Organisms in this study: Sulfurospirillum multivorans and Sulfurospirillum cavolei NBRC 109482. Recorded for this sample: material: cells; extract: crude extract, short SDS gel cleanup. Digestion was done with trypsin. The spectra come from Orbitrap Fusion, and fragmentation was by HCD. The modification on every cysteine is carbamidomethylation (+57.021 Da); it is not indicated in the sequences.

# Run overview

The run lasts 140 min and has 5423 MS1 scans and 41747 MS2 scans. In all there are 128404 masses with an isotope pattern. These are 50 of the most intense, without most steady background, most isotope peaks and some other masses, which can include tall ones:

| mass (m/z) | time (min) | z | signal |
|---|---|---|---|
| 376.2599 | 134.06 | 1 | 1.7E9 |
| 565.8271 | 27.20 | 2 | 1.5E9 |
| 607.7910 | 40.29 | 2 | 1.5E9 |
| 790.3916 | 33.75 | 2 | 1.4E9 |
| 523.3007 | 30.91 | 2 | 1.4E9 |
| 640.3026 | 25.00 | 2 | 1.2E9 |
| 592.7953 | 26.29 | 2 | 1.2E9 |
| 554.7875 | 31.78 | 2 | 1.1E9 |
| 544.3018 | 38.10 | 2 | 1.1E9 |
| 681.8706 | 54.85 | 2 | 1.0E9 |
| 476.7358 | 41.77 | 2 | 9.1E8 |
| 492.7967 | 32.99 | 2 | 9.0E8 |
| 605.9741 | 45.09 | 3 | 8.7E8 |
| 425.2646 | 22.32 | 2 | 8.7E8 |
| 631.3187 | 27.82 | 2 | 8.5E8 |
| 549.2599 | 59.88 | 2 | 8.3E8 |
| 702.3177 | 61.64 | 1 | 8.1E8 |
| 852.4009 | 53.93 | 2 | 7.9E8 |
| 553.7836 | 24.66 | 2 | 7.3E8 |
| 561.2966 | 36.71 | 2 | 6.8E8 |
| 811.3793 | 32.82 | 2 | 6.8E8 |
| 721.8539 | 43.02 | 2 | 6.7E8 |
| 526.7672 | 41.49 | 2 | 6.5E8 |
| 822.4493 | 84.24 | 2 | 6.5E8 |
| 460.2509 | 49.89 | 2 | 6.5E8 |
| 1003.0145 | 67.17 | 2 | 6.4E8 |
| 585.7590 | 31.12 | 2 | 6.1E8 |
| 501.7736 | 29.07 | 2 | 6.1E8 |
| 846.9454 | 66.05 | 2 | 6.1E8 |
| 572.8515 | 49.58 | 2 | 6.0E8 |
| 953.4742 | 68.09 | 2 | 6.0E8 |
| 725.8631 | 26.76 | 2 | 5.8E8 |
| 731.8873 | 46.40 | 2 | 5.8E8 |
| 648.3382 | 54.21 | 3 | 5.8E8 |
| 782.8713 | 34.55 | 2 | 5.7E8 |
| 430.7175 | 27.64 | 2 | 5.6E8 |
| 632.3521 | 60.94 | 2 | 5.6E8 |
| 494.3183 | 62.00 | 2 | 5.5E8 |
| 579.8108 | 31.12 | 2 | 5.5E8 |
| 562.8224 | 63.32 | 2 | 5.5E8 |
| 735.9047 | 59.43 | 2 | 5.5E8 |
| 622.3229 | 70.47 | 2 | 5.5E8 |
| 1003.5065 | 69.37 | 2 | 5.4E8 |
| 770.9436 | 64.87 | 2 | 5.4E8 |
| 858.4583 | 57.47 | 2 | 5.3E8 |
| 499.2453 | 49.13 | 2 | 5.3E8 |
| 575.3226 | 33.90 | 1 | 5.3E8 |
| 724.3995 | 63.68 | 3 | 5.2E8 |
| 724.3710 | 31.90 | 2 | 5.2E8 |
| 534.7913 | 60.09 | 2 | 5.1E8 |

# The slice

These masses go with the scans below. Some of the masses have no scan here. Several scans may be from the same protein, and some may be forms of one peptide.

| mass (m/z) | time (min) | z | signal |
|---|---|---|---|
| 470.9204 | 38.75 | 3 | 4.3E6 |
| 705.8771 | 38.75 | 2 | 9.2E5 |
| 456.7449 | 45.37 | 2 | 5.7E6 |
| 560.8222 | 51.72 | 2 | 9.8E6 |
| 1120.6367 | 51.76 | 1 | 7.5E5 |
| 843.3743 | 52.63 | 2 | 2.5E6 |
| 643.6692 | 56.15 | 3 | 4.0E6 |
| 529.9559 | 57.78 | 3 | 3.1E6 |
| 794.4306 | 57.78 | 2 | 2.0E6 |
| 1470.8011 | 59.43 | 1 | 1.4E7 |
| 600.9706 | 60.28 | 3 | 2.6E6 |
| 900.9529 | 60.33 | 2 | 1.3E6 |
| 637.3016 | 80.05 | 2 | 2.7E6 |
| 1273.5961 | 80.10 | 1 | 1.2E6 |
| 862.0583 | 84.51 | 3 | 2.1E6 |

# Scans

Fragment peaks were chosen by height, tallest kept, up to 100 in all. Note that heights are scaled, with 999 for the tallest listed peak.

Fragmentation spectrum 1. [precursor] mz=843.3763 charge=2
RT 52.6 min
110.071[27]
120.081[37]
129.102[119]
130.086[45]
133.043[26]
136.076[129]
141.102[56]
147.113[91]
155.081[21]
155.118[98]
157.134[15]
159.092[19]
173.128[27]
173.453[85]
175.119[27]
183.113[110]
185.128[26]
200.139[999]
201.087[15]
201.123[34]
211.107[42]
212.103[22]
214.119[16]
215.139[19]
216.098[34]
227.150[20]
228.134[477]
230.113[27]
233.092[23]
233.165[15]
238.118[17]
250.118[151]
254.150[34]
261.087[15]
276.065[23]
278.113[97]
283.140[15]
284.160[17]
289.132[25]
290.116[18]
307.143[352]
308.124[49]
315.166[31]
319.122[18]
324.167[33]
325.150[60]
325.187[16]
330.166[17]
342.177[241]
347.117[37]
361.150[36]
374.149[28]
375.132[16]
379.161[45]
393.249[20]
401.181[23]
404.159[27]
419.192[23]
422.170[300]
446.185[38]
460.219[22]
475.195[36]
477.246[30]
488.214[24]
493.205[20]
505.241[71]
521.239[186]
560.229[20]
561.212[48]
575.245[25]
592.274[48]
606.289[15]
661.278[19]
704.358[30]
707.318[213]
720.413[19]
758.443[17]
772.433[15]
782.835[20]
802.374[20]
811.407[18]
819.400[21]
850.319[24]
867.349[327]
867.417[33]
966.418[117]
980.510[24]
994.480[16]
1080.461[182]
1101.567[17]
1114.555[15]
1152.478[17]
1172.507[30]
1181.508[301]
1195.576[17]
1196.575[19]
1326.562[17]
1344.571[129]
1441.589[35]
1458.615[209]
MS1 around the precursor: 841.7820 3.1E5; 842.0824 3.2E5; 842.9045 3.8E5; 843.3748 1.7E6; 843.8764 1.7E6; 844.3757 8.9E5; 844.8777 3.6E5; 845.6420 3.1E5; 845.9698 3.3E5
Peptide call: NINYTNVCWVDCK
Posterior probability: 99%
What each peak is:
  147.113 y1+
  307.143 y2+
  422.170 y3+
  521.239 y4+
  707.318 y5+
  867.349 y6+
  966.418 y7+
  1080.461 y8+
  1181.508 y9+
  1344.571 y10+
  1458.615 y11+
  228.134 b2+
  342.177 b3+
  505.241 b4+
  606.289 b5+
  819.400 b7+
  129.102 y1-H2O+
  130.086 y1-NH3+
  289.132 y2-H2O+
  290.116 y2-NH3+
  404.159 y3-H2O+
  850.319 y6-NH3+
  475.195 y7-NH3++
  1326.562 y10-H2O+
  1441.589 y11-NH3+
  211.107 b2-NH3+
  324.167 b3-H2O+
  325.150 b3-NH3+
  488.214 b4-NH3+
  802.374 b7-NH3+
  200.139 a2+
  477.246 a4+
  214.119 int. NV
  216.098 int. TN
  250.118 int. NY-CO
  276.065 int. DC
  278.113 int. NY
  315.166 int. TNV
  319.122 int. CW-CO
  347.117 int. CW
  361.150 int. NYT-H2O
  374.149 int. NVC
  375.132 int. VDC
  379.161 int. NYT
  401.181 int. WVD
  446.185 int. VCW
  493.205 int. NYTN
  560.229 int. NVCW
  561.212 int. CWVD
  133.043 imm(C(cam))
  136.076 imm(Y)
  159.092 imm(W)

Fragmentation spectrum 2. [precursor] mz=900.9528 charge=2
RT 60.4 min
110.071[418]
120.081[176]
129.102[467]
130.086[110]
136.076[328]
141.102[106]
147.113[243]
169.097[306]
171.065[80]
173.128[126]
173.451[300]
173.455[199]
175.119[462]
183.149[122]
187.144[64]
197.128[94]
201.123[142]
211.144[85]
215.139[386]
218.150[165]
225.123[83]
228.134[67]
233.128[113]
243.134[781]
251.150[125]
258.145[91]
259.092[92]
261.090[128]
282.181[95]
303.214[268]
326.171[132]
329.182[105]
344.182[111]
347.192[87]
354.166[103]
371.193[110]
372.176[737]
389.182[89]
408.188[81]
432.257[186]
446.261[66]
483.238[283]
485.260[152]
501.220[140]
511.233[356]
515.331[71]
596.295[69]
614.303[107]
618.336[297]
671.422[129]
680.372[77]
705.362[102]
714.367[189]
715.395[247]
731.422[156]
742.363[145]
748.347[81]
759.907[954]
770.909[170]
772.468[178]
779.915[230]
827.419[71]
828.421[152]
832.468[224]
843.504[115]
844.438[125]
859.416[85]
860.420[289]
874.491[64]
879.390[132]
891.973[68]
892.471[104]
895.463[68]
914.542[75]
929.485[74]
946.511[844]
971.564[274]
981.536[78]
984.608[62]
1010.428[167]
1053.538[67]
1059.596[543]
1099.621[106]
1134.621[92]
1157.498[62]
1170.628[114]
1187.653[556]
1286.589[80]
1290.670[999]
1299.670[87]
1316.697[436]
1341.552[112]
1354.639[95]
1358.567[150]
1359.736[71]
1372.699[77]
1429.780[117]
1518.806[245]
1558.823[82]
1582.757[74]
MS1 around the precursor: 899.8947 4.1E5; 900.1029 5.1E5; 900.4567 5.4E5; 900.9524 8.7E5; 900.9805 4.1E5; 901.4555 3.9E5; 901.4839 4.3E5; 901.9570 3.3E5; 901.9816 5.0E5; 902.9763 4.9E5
Peptide call: MELHPENLTTFVVDR
Posterior probability: 90%
What each peak is:
  175.119 y1+
  1290.670 y11+
  714.367 y12++
  770.909 y13++
  261.090 b2+
  511.233 b4+
  705.362 y12-H2O++
  483.238 a4+
  110.071 imm(H)
  120.081 imm(F)
Probable second peptide in the scan: LETVSNFMMSAEENAK, charge 2, m/z 900.91; its peaks: y1+ 147.113, y2+ 218.150, b2+ 243.134, b3+ 344.182, y7+ 748.347, y8+ 879.390, y9+ 1010.428, y10+ 1157.498, y12+ 1358.567

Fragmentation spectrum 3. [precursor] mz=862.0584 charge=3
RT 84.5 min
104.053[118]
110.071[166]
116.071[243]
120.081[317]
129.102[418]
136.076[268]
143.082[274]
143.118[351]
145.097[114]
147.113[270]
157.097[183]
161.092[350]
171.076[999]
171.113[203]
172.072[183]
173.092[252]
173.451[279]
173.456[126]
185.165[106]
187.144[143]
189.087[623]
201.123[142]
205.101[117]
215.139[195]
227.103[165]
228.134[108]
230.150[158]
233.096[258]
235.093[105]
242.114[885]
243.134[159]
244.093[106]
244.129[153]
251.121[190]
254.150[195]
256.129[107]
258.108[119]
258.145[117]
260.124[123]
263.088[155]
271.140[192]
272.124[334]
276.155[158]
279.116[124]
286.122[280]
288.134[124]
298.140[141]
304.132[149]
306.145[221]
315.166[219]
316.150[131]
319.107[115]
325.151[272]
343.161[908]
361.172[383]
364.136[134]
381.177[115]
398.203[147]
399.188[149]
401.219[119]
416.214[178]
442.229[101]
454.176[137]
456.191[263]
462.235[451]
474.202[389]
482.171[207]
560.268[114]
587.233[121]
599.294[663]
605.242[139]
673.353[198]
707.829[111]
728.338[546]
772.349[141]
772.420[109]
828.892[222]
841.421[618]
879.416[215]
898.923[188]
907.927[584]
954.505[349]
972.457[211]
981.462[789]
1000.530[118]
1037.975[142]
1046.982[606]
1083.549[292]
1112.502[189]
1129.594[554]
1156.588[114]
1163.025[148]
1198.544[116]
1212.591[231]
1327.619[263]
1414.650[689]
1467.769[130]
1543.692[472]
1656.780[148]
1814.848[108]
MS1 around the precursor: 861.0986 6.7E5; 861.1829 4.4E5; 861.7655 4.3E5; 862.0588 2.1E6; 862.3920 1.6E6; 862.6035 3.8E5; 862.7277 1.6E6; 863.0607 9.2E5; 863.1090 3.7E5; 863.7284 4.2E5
Peptide call: STATMMFGTLESDEEIIEHWEK
Posterior probability: 99%
What each peak is:
  147.113 y1+
  276.155 y2+
  462.235 y3+
  599.294 y4+
  728.338 y5+
  841.421 y6+
  954.505 y7+
  1083.549 y8+
  1212.591 y9+
  1327.619 y10+
  1414.650 y11+
  707.829 y11++
  1543.692 y12+
  772.349 y12++
  1656.780 y13+
  828.892 y13++
  879.416 y14++
  1814.848 y15+
  907.927 y15++
  981.462 y16++
  1046.982 y17++
  1112.502 y18++
  1163.025 y19++
  1198.544 y20++
  189.087 b2+
  260.124 b3+
  361.172 b4+
  129.102 y1-H2O+
  258.145 y2-H2O+
  898.923 y15-H2O++
  972.457 y16-H2O++
  1037.975 y17-H2O++
  171.076 b2-H2O+
  242.114 b3-H2O+
  343.161 b4-H2O+
  474.202 b5-H2O+
  605.242 b6-H2O+
  161.092 a2+
  145.097 int. TA-CO
  173.092 int. TA
  187.144 int. TL-CO
  205.101 int. TM-CO
  215.139 int. TL
  233.096 int. TM
  235.093 int. MM-CO
  243.134 int. LE
  251.121 int. MF-CO
  263.088 int. MM
  279.116 int. MF
  286.122 int. ATM-H2O
  288.134 int. FGT-H2O
  304.132 int. ATM
  306.145 int. FGT
  364.136 int. TMM
  104.053 imm(M)
  110.071 imm(H)
  120.081 imm(F)

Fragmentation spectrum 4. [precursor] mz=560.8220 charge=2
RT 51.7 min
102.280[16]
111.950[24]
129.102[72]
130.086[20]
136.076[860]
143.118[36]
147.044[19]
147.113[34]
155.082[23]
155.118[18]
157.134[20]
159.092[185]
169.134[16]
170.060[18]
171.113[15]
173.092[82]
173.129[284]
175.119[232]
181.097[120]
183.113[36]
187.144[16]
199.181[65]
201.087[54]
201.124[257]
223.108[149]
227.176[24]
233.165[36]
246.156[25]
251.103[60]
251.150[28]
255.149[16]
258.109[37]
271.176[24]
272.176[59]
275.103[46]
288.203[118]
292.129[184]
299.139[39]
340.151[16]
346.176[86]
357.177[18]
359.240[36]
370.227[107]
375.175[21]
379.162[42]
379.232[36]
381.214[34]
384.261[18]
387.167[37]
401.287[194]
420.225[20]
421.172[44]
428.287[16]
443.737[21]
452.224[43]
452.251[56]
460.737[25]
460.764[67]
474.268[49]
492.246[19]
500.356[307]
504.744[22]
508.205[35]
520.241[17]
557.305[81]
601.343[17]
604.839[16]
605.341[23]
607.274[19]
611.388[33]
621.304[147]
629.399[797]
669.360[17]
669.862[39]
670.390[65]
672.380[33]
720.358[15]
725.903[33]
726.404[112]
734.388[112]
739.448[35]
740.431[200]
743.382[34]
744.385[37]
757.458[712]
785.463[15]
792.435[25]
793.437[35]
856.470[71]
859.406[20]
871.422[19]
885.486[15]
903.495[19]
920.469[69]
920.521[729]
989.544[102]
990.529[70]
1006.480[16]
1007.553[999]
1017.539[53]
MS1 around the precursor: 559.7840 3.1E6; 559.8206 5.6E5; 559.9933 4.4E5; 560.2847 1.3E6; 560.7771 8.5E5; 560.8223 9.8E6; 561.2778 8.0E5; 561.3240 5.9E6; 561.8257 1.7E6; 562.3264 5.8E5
Peptide call: ISYQEVLLR
Posterior probability: 99%
What each peak is:
  175.119 y1+
  288.203 y2+
  401.287 y3+
  500.356 y4+
  629.399 y5+
  757.458 y6+
  379.232 y6++
  920.521 y7+
  460.764 y7++
  1007.553 y8+
  201.124 b2+
  492.246 b4+
  720.358 b6+
  271.176 y2-NH3+
  384.261 y3-NH3+
  611.388 y5-H2O+
  739.448 y6-H2O+
  740.431 y6-NH3+
  370.227 y6-H2O++
  903.495 y7-NH3+
  452.251 y7-NH3++
  989.544 y8-H2O+
  990.529 y8-NH3+
  183.113 b2-H2O+
  346.176 b3-H2O+
  173.129 a2+
  199.181 int. LL-CO
  223.108 int. SY-CO
  227.176 int. LL
  251.103 int. SY
  258.109 int. QE
  292.129 int. YQ
  357.177 int. QEV
  379.162 int. SYQ
  421.172 int. YQE
  508.205 int. SYQE
  520.241 int. YQEV
  136.076 imm(Y)

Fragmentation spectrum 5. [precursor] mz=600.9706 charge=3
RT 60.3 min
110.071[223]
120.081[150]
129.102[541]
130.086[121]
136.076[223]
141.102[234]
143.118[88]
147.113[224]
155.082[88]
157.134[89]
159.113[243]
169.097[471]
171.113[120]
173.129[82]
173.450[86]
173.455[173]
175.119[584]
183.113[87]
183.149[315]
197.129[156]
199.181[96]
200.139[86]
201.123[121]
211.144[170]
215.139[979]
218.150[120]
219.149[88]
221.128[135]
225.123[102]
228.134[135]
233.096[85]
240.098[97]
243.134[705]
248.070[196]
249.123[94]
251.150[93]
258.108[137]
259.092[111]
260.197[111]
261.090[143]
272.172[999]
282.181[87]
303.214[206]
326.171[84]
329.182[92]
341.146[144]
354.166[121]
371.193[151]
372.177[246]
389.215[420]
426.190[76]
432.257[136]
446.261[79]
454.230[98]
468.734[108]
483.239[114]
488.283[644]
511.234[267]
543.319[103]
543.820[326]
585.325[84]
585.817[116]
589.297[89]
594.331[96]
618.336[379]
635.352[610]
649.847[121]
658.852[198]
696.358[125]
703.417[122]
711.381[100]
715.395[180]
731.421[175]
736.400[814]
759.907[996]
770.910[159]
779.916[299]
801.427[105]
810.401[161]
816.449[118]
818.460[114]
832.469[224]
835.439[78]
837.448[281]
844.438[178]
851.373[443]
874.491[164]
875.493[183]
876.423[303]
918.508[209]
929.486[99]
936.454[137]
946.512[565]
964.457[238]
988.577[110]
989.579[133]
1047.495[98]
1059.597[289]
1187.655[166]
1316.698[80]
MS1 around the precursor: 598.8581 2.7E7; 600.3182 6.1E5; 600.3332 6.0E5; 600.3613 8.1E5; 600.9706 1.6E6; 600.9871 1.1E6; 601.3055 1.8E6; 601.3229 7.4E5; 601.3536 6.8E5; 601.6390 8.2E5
Same neutral mass as scan 2, at another charge and at about the same time. The peaks in common include that scan's b2+, b4+, y1+ and y13++.
Peptide call: MELHPENLTTFVVDR
Posterior probability: 99%
What each peak is:
  175.119 y1+
  389.215 y3+
  488.283 y4+
  635.352 y5+
  736.400 y6+
  837.448 y7+
  770.910 y13++
  835.439 y14++
  261.090 b2+
  511.234 b4+
  851.373 b7+
  426.190 b7++
  964.457 b8+
  1047.495 b9-H2O+
  233.096 a2+
  483.239 a4+
  329.182 int. NLT
  341.146 int. PEN
  454.230 int. PENL
  110.071 imm(H)
  120.081 imm(F)
Probable second peptide in the scan: LEELEQINTLWEKR, charge 3, m/z 600.99; its peaks: b2+ 243.134, y2+ 303.214, b3+ 372.177, y3+ 432.257, y4+ 618.336, y5+ 731.421, y6+ 832.469, y7+ 946.512, y8+ 1059.597, y9+ 1187.655, y10+ 1316.698

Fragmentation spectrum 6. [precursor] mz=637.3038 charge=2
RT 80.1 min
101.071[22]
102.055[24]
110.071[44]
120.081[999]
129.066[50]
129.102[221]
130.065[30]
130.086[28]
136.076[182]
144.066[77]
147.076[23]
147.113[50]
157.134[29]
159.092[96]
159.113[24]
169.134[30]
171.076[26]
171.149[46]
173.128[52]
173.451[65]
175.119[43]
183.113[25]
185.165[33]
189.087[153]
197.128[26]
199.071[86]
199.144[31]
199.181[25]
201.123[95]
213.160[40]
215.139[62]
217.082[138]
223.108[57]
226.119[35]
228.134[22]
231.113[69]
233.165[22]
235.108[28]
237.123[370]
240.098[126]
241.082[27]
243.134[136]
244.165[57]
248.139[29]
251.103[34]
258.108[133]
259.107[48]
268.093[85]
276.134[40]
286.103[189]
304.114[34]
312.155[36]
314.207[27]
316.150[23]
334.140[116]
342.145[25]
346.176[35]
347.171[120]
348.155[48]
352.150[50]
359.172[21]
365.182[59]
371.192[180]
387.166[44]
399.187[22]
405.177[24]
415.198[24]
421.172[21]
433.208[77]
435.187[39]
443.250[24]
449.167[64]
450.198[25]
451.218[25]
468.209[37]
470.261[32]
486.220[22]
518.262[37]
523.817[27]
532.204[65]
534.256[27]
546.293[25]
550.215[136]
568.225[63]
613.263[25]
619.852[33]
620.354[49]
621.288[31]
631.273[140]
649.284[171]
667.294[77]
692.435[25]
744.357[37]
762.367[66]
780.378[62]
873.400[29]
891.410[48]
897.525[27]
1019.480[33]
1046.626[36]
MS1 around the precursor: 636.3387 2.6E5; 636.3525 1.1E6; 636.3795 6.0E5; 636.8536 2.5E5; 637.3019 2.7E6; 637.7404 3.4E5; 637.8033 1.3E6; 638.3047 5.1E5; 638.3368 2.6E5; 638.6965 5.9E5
Peptide call: DTSYTVLEQFA
Posterior probability: 99%
What each peak is:
  237.123 y2+
  365.182 y3+
  217.082 b2+
  304.114 b3+
  568.225 b5+
  667.294 b6+
  780.378 b7+
  347.171 y3-H2O+
  348.155 y3-NH3+
  199.071 b2-H2O+
  286.103 b3-H2O+
  449.167 b4-H2O+
  550.215 b5-H2O+
  649.284 b6-H2O+
  762.367 b7-H2O+
  891.410 b8-H2O+
  189.087 a2+
  173.128 int. TV-CO
  183.113 int. TV-H2O
  185.165 int. VL-CO
  201.123 int. TV
  213.160 int. VL
  215.139 int. LE-CO
  223.108 int. SY-CO
  240.098 int. EQ-H2O
  243.134 int. LE
  248.139 int. QF-CO
  251.103 int. SY
  258.108 int. EQ
  276.134 int. QF
  314.207 int. TVL
  334.140 int. TSY-H2O
  352.150 int. TSY
  371.192 int. LEQ
  387.166 int. EQF-H2O
  405.177 int. EQF
  443.250 int. TVLE
  451.218 int. SYTV
  470.261 int. VLEQ
  518.262 int. LEQF
  101.071 imm(Q)
  102.055 imm(E)
  120.081 imm(F)
  136.076 imm(Y)

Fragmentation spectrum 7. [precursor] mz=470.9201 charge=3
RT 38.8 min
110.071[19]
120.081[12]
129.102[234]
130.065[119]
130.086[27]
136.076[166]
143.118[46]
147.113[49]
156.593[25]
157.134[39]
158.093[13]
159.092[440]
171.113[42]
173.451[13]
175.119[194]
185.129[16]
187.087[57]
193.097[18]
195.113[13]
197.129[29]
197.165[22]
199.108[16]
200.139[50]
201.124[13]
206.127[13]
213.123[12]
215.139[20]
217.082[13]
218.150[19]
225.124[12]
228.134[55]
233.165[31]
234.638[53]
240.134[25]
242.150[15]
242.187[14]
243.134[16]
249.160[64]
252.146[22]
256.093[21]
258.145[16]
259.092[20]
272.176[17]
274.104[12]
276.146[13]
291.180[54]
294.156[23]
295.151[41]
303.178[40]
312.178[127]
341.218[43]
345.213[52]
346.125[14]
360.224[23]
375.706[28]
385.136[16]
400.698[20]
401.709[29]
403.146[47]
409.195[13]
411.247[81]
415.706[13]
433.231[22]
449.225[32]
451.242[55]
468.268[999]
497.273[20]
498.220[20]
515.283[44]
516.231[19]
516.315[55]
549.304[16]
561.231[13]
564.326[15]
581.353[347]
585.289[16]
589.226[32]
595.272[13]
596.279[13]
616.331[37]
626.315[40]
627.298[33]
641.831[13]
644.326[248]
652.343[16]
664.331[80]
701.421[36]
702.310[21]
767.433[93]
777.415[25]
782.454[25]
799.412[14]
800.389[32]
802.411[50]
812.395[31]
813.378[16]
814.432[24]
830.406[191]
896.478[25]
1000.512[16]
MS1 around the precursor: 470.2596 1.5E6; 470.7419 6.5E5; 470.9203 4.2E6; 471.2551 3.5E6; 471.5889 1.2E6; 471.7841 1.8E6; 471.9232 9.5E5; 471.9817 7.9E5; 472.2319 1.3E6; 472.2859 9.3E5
Peptide call: KLGSEEWLGVHR
Posterior probability: 99%
What each peak is:
  175.119 y1+
  312.178 y2+
  156.593 y2++
  411.247 y3+
  206.127 y3++
  468.268 y4+
  234.638 y4++
  581.353 y5+
  291.180 y5++
  767.433 y6+
  896.478 y7+
  585.289 y10++
  641.831 y11++
  242.187 b2+
  515.283 b5+
  258.145 b5++
  644.326 b6+
  830.406 b7+
  415.706 b7++
  1000.512 b9+
  158.093 y1-NH3+
  295.151 y2-NH3+
  451.242 y4-NH3+
  564.326 y5-NH3+
  375.706 y6-NH3++
  497.273 b5-H2O+
  626.315 b6-H2O+
  627.298 b6-NH3+
  812.395 b7-H2O+
  813.378 b7-NH3+
  616.331 a6+
  802.411 a7+
  143.118 int. LG-CO
  171.113 int. LG
  217.082 int. SE
  256.093 int. GSE-H2O
  259.092 int. EE
  274.104 int. GSE
  294.156 int. GVH
  346.125 int. SEE
  403.146 int. GSEE
  110.071 imm(H)
  159.092 imm(W)

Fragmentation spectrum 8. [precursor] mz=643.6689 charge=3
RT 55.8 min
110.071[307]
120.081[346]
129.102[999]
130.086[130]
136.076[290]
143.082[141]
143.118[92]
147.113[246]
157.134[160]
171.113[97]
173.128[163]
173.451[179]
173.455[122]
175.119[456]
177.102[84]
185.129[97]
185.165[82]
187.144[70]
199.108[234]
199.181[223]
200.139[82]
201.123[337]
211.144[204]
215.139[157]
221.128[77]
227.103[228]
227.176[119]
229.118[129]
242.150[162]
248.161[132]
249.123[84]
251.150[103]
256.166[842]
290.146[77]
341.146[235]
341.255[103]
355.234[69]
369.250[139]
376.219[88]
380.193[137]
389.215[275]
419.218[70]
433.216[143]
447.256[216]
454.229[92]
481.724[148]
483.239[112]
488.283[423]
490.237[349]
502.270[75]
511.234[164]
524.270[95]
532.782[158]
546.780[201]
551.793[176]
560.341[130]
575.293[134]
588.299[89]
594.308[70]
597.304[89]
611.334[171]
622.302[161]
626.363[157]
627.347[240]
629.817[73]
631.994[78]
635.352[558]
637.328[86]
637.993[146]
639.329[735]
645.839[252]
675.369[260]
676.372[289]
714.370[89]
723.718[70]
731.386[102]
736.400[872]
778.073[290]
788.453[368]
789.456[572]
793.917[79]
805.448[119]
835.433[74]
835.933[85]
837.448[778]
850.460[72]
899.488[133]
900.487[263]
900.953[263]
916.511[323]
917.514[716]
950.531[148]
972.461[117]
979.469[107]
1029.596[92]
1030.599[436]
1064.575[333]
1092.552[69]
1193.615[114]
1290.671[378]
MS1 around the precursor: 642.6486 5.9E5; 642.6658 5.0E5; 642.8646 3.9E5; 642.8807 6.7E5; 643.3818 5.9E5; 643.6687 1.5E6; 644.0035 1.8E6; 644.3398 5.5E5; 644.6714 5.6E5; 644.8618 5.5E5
Against scan 2, the neutral mass is about 128.09 Da heavier. The peaks in common include scan 2's y1+, y11+ and y12++. Moved by the same mass: scan 2's b4+ to 639.329 (b5+ here).
Peptide call: KMELHPENLTTFVVDR
Posterior probability: 99%
What each peak is:
  175.119 y1+
  290.146 y2+
  389.215 y3+
  488.283 y4+
  635.352 y5+
  736.400 y6+
  837.448 y7+
  950.531 y8+
  1064.575 y9+
  1290.671 y11+
  645.839 y11++
  714.370 y12++
  835.433 y14++
  900.953 y15++
  502.270 b4+
  639.329 b5+
  433.216 b7++
  979.469 b8+
  490.237 b8++
  1092.552 b9+
  546.780 b9++
  597.304 b10++
  637.328 y11-NH3++
  622.302 b5-NH3+
  481.724 b8-NH3++
  588.299 b10-H2O++
  611.334 a5+
  637.993 parent-NH3+++
  341.146 int. PEN
  380.193 int. ELH
  454.229 int. PENL
  511.234 int. MELH
  110.071 imm(H)
  120.081 imm(F)
  835.933 y14++ iso1

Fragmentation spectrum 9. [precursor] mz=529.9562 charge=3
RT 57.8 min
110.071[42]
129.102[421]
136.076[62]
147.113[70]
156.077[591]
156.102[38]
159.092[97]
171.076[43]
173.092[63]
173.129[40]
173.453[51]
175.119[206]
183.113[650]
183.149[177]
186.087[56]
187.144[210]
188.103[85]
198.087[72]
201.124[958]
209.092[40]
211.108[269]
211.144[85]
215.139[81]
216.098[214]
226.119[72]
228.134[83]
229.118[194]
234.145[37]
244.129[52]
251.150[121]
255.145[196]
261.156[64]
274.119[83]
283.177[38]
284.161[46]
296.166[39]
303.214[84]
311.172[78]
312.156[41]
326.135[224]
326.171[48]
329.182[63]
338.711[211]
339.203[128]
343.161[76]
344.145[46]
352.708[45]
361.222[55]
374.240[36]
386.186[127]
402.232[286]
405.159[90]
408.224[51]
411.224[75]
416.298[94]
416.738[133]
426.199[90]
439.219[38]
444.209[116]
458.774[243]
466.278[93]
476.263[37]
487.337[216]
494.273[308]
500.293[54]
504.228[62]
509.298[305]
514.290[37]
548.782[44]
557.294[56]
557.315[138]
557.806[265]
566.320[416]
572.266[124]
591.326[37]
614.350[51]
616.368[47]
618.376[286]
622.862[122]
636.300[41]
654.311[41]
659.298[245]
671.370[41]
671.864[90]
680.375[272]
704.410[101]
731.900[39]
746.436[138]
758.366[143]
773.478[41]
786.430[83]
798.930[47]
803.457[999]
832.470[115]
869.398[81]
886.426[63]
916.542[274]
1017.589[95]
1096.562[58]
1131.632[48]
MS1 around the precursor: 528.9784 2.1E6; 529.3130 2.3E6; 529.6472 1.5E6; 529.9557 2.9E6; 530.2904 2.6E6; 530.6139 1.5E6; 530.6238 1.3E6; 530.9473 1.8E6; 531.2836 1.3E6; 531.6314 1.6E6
Peptide call: EVDLNTLGQMALKR
Posterior probability: 99%
What each peak is:
  175.119 y1+
  303.214 y2+
  416.298 y3+
  487.337 y4+
  618.376 y5+
  746.436 y6+
  803.457 y7+
  402.232 y7++
  916.542 y8+
  458.774 y8++
  1017.589 y9+
  509.298 y9++
  1131.632 y10+
  566.320 y10++
  622.862 y11++
  680.375 y12++
  229.118 b2+
  344.145 b3+
  786.430 y7-NH3+
  500.293 y9-H2O++
  557.315 y10-H2O++
  557.806 y10-NH3++
  614.350 y11-NH3++
  671.370 y12-H2O++
  671.864 y12-NH3++
  211.108 b2-H2O+
  326.135 b3-H2O+
  439.219 b4-H2O+
  654.311 b6-H2O+
  201.124 a2+
  186.087 int. GQ
  187.144 int. TL-CO
  188.103 int. NT-CO
  198.087 int. NT-H2O
  215.139 int. TL
  216.098 int. NT
  228.134 int. LN
  311.172 int. LNT-H2O
  329.182 int. LNT
  343.161 int. DLN
  444.209 int. DLNT

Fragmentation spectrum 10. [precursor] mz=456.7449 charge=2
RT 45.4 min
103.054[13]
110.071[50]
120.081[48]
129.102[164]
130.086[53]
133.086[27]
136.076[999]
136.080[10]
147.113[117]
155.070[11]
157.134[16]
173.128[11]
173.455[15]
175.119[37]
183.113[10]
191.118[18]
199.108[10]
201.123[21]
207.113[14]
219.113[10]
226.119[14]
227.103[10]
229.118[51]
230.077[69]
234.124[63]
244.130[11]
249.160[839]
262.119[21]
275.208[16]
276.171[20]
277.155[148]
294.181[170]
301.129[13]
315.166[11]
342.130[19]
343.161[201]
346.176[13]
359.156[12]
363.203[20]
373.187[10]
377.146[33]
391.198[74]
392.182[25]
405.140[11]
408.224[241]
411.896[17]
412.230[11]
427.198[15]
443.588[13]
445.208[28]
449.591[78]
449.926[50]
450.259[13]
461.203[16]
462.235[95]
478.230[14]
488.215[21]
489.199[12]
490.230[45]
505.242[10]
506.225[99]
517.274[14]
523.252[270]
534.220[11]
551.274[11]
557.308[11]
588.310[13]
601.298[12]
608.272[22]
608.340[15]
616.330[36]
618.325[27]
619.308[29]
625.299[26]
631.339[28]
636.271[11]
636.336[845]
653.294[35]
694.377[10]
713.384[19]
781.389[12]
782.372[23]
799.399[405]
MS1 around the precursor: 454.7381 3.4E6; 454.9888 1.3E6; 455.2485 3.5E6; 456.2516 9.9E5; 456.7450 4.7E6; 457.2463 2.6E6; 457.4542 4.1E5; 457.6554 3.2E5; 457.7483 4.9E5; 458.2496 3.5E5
Peptide call: LYLDNFK
Posterior probability: 99%
What each peak is:
  147.113 y1+
  294.181 y2+
  408.224 y3+
  523.252 y4+
  636.336 y5+
  799.399 y6+
  277.155 b2+
  619.308 b5+
  129.102 y1-H2O+
  130.086 y1-NH3+
  276.171 y2-H2O+
  391.198 y3-NH3+
  505.242 y4-H2O+
  506.225 y4-NH3+
  618.325 y5-H2O+
  781.389 y6-H2O+
  782.372 y6-NH3+
  601.298 b5-H2O+
  249.160 a2+
  201.123 int. LD-CO
  229.118 int. LD
  230.077 int. DN
  234.124 int. NF-CO
  262.119 int. NF
  343.161 int. LDN
  377.146 int. DNF
  392.182 int. YLD
  490.230 int. LDNF
  120.081 imm(F)
  136.076 imm(Y)

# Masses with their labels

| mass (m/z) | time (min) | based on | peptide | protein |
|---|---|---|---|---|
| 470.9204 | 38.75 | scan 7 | KLGSEEWLGVHR | mqnC |
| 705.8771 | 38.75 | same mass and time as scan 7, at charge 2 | KLGSEEWLGVHR | mqnC |
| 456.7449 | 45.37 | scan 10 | LYLDNFK | mqnC |
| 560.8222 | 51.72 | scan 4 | ISYQEVLLR | mqnC |
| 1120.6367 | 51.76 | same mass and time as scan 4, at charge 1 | ISYQEVLLR | mqnC |
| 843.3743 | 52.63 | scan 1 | NINYTNVCWVDCK | mqnC |
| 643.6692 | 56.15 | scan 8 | KMELHPENLTTFVVDR | mqnC |
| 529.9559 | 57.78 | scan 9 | EVDLNTLGQMALKR | mqnC |
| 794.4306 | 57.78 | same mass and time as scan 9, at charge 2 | EVDLNTLGQMALKR | mqnC |
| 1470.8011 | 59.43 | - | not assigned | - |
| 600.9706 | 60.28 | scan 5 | MELHPENLTTFVVDR | mqnC |
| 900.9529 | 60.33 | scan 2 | MELHPENLTTFVVDR | mqnC |
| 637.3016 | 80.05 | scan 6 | DTSYTVLEQFA | mqnC |
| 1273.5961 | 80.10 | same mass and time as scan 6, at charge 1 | DTSYTVLEQFA | mqnC |
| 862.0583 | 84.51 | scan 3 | STATMMFGTLESDEEIIEHWEK | mqnC |

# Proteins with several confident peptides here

- Scans 1, 2, 3, 4, 5, 6, 7, 8, 9 and 10: 9 peptides of Cyclic dehypoxanthine futalosine synthase (mqnC, A0AA86AMJ4). These scans cover residues 15-57, 141-149, 178-189, 198-219, 269-275 and 339-349 of its 349 residues.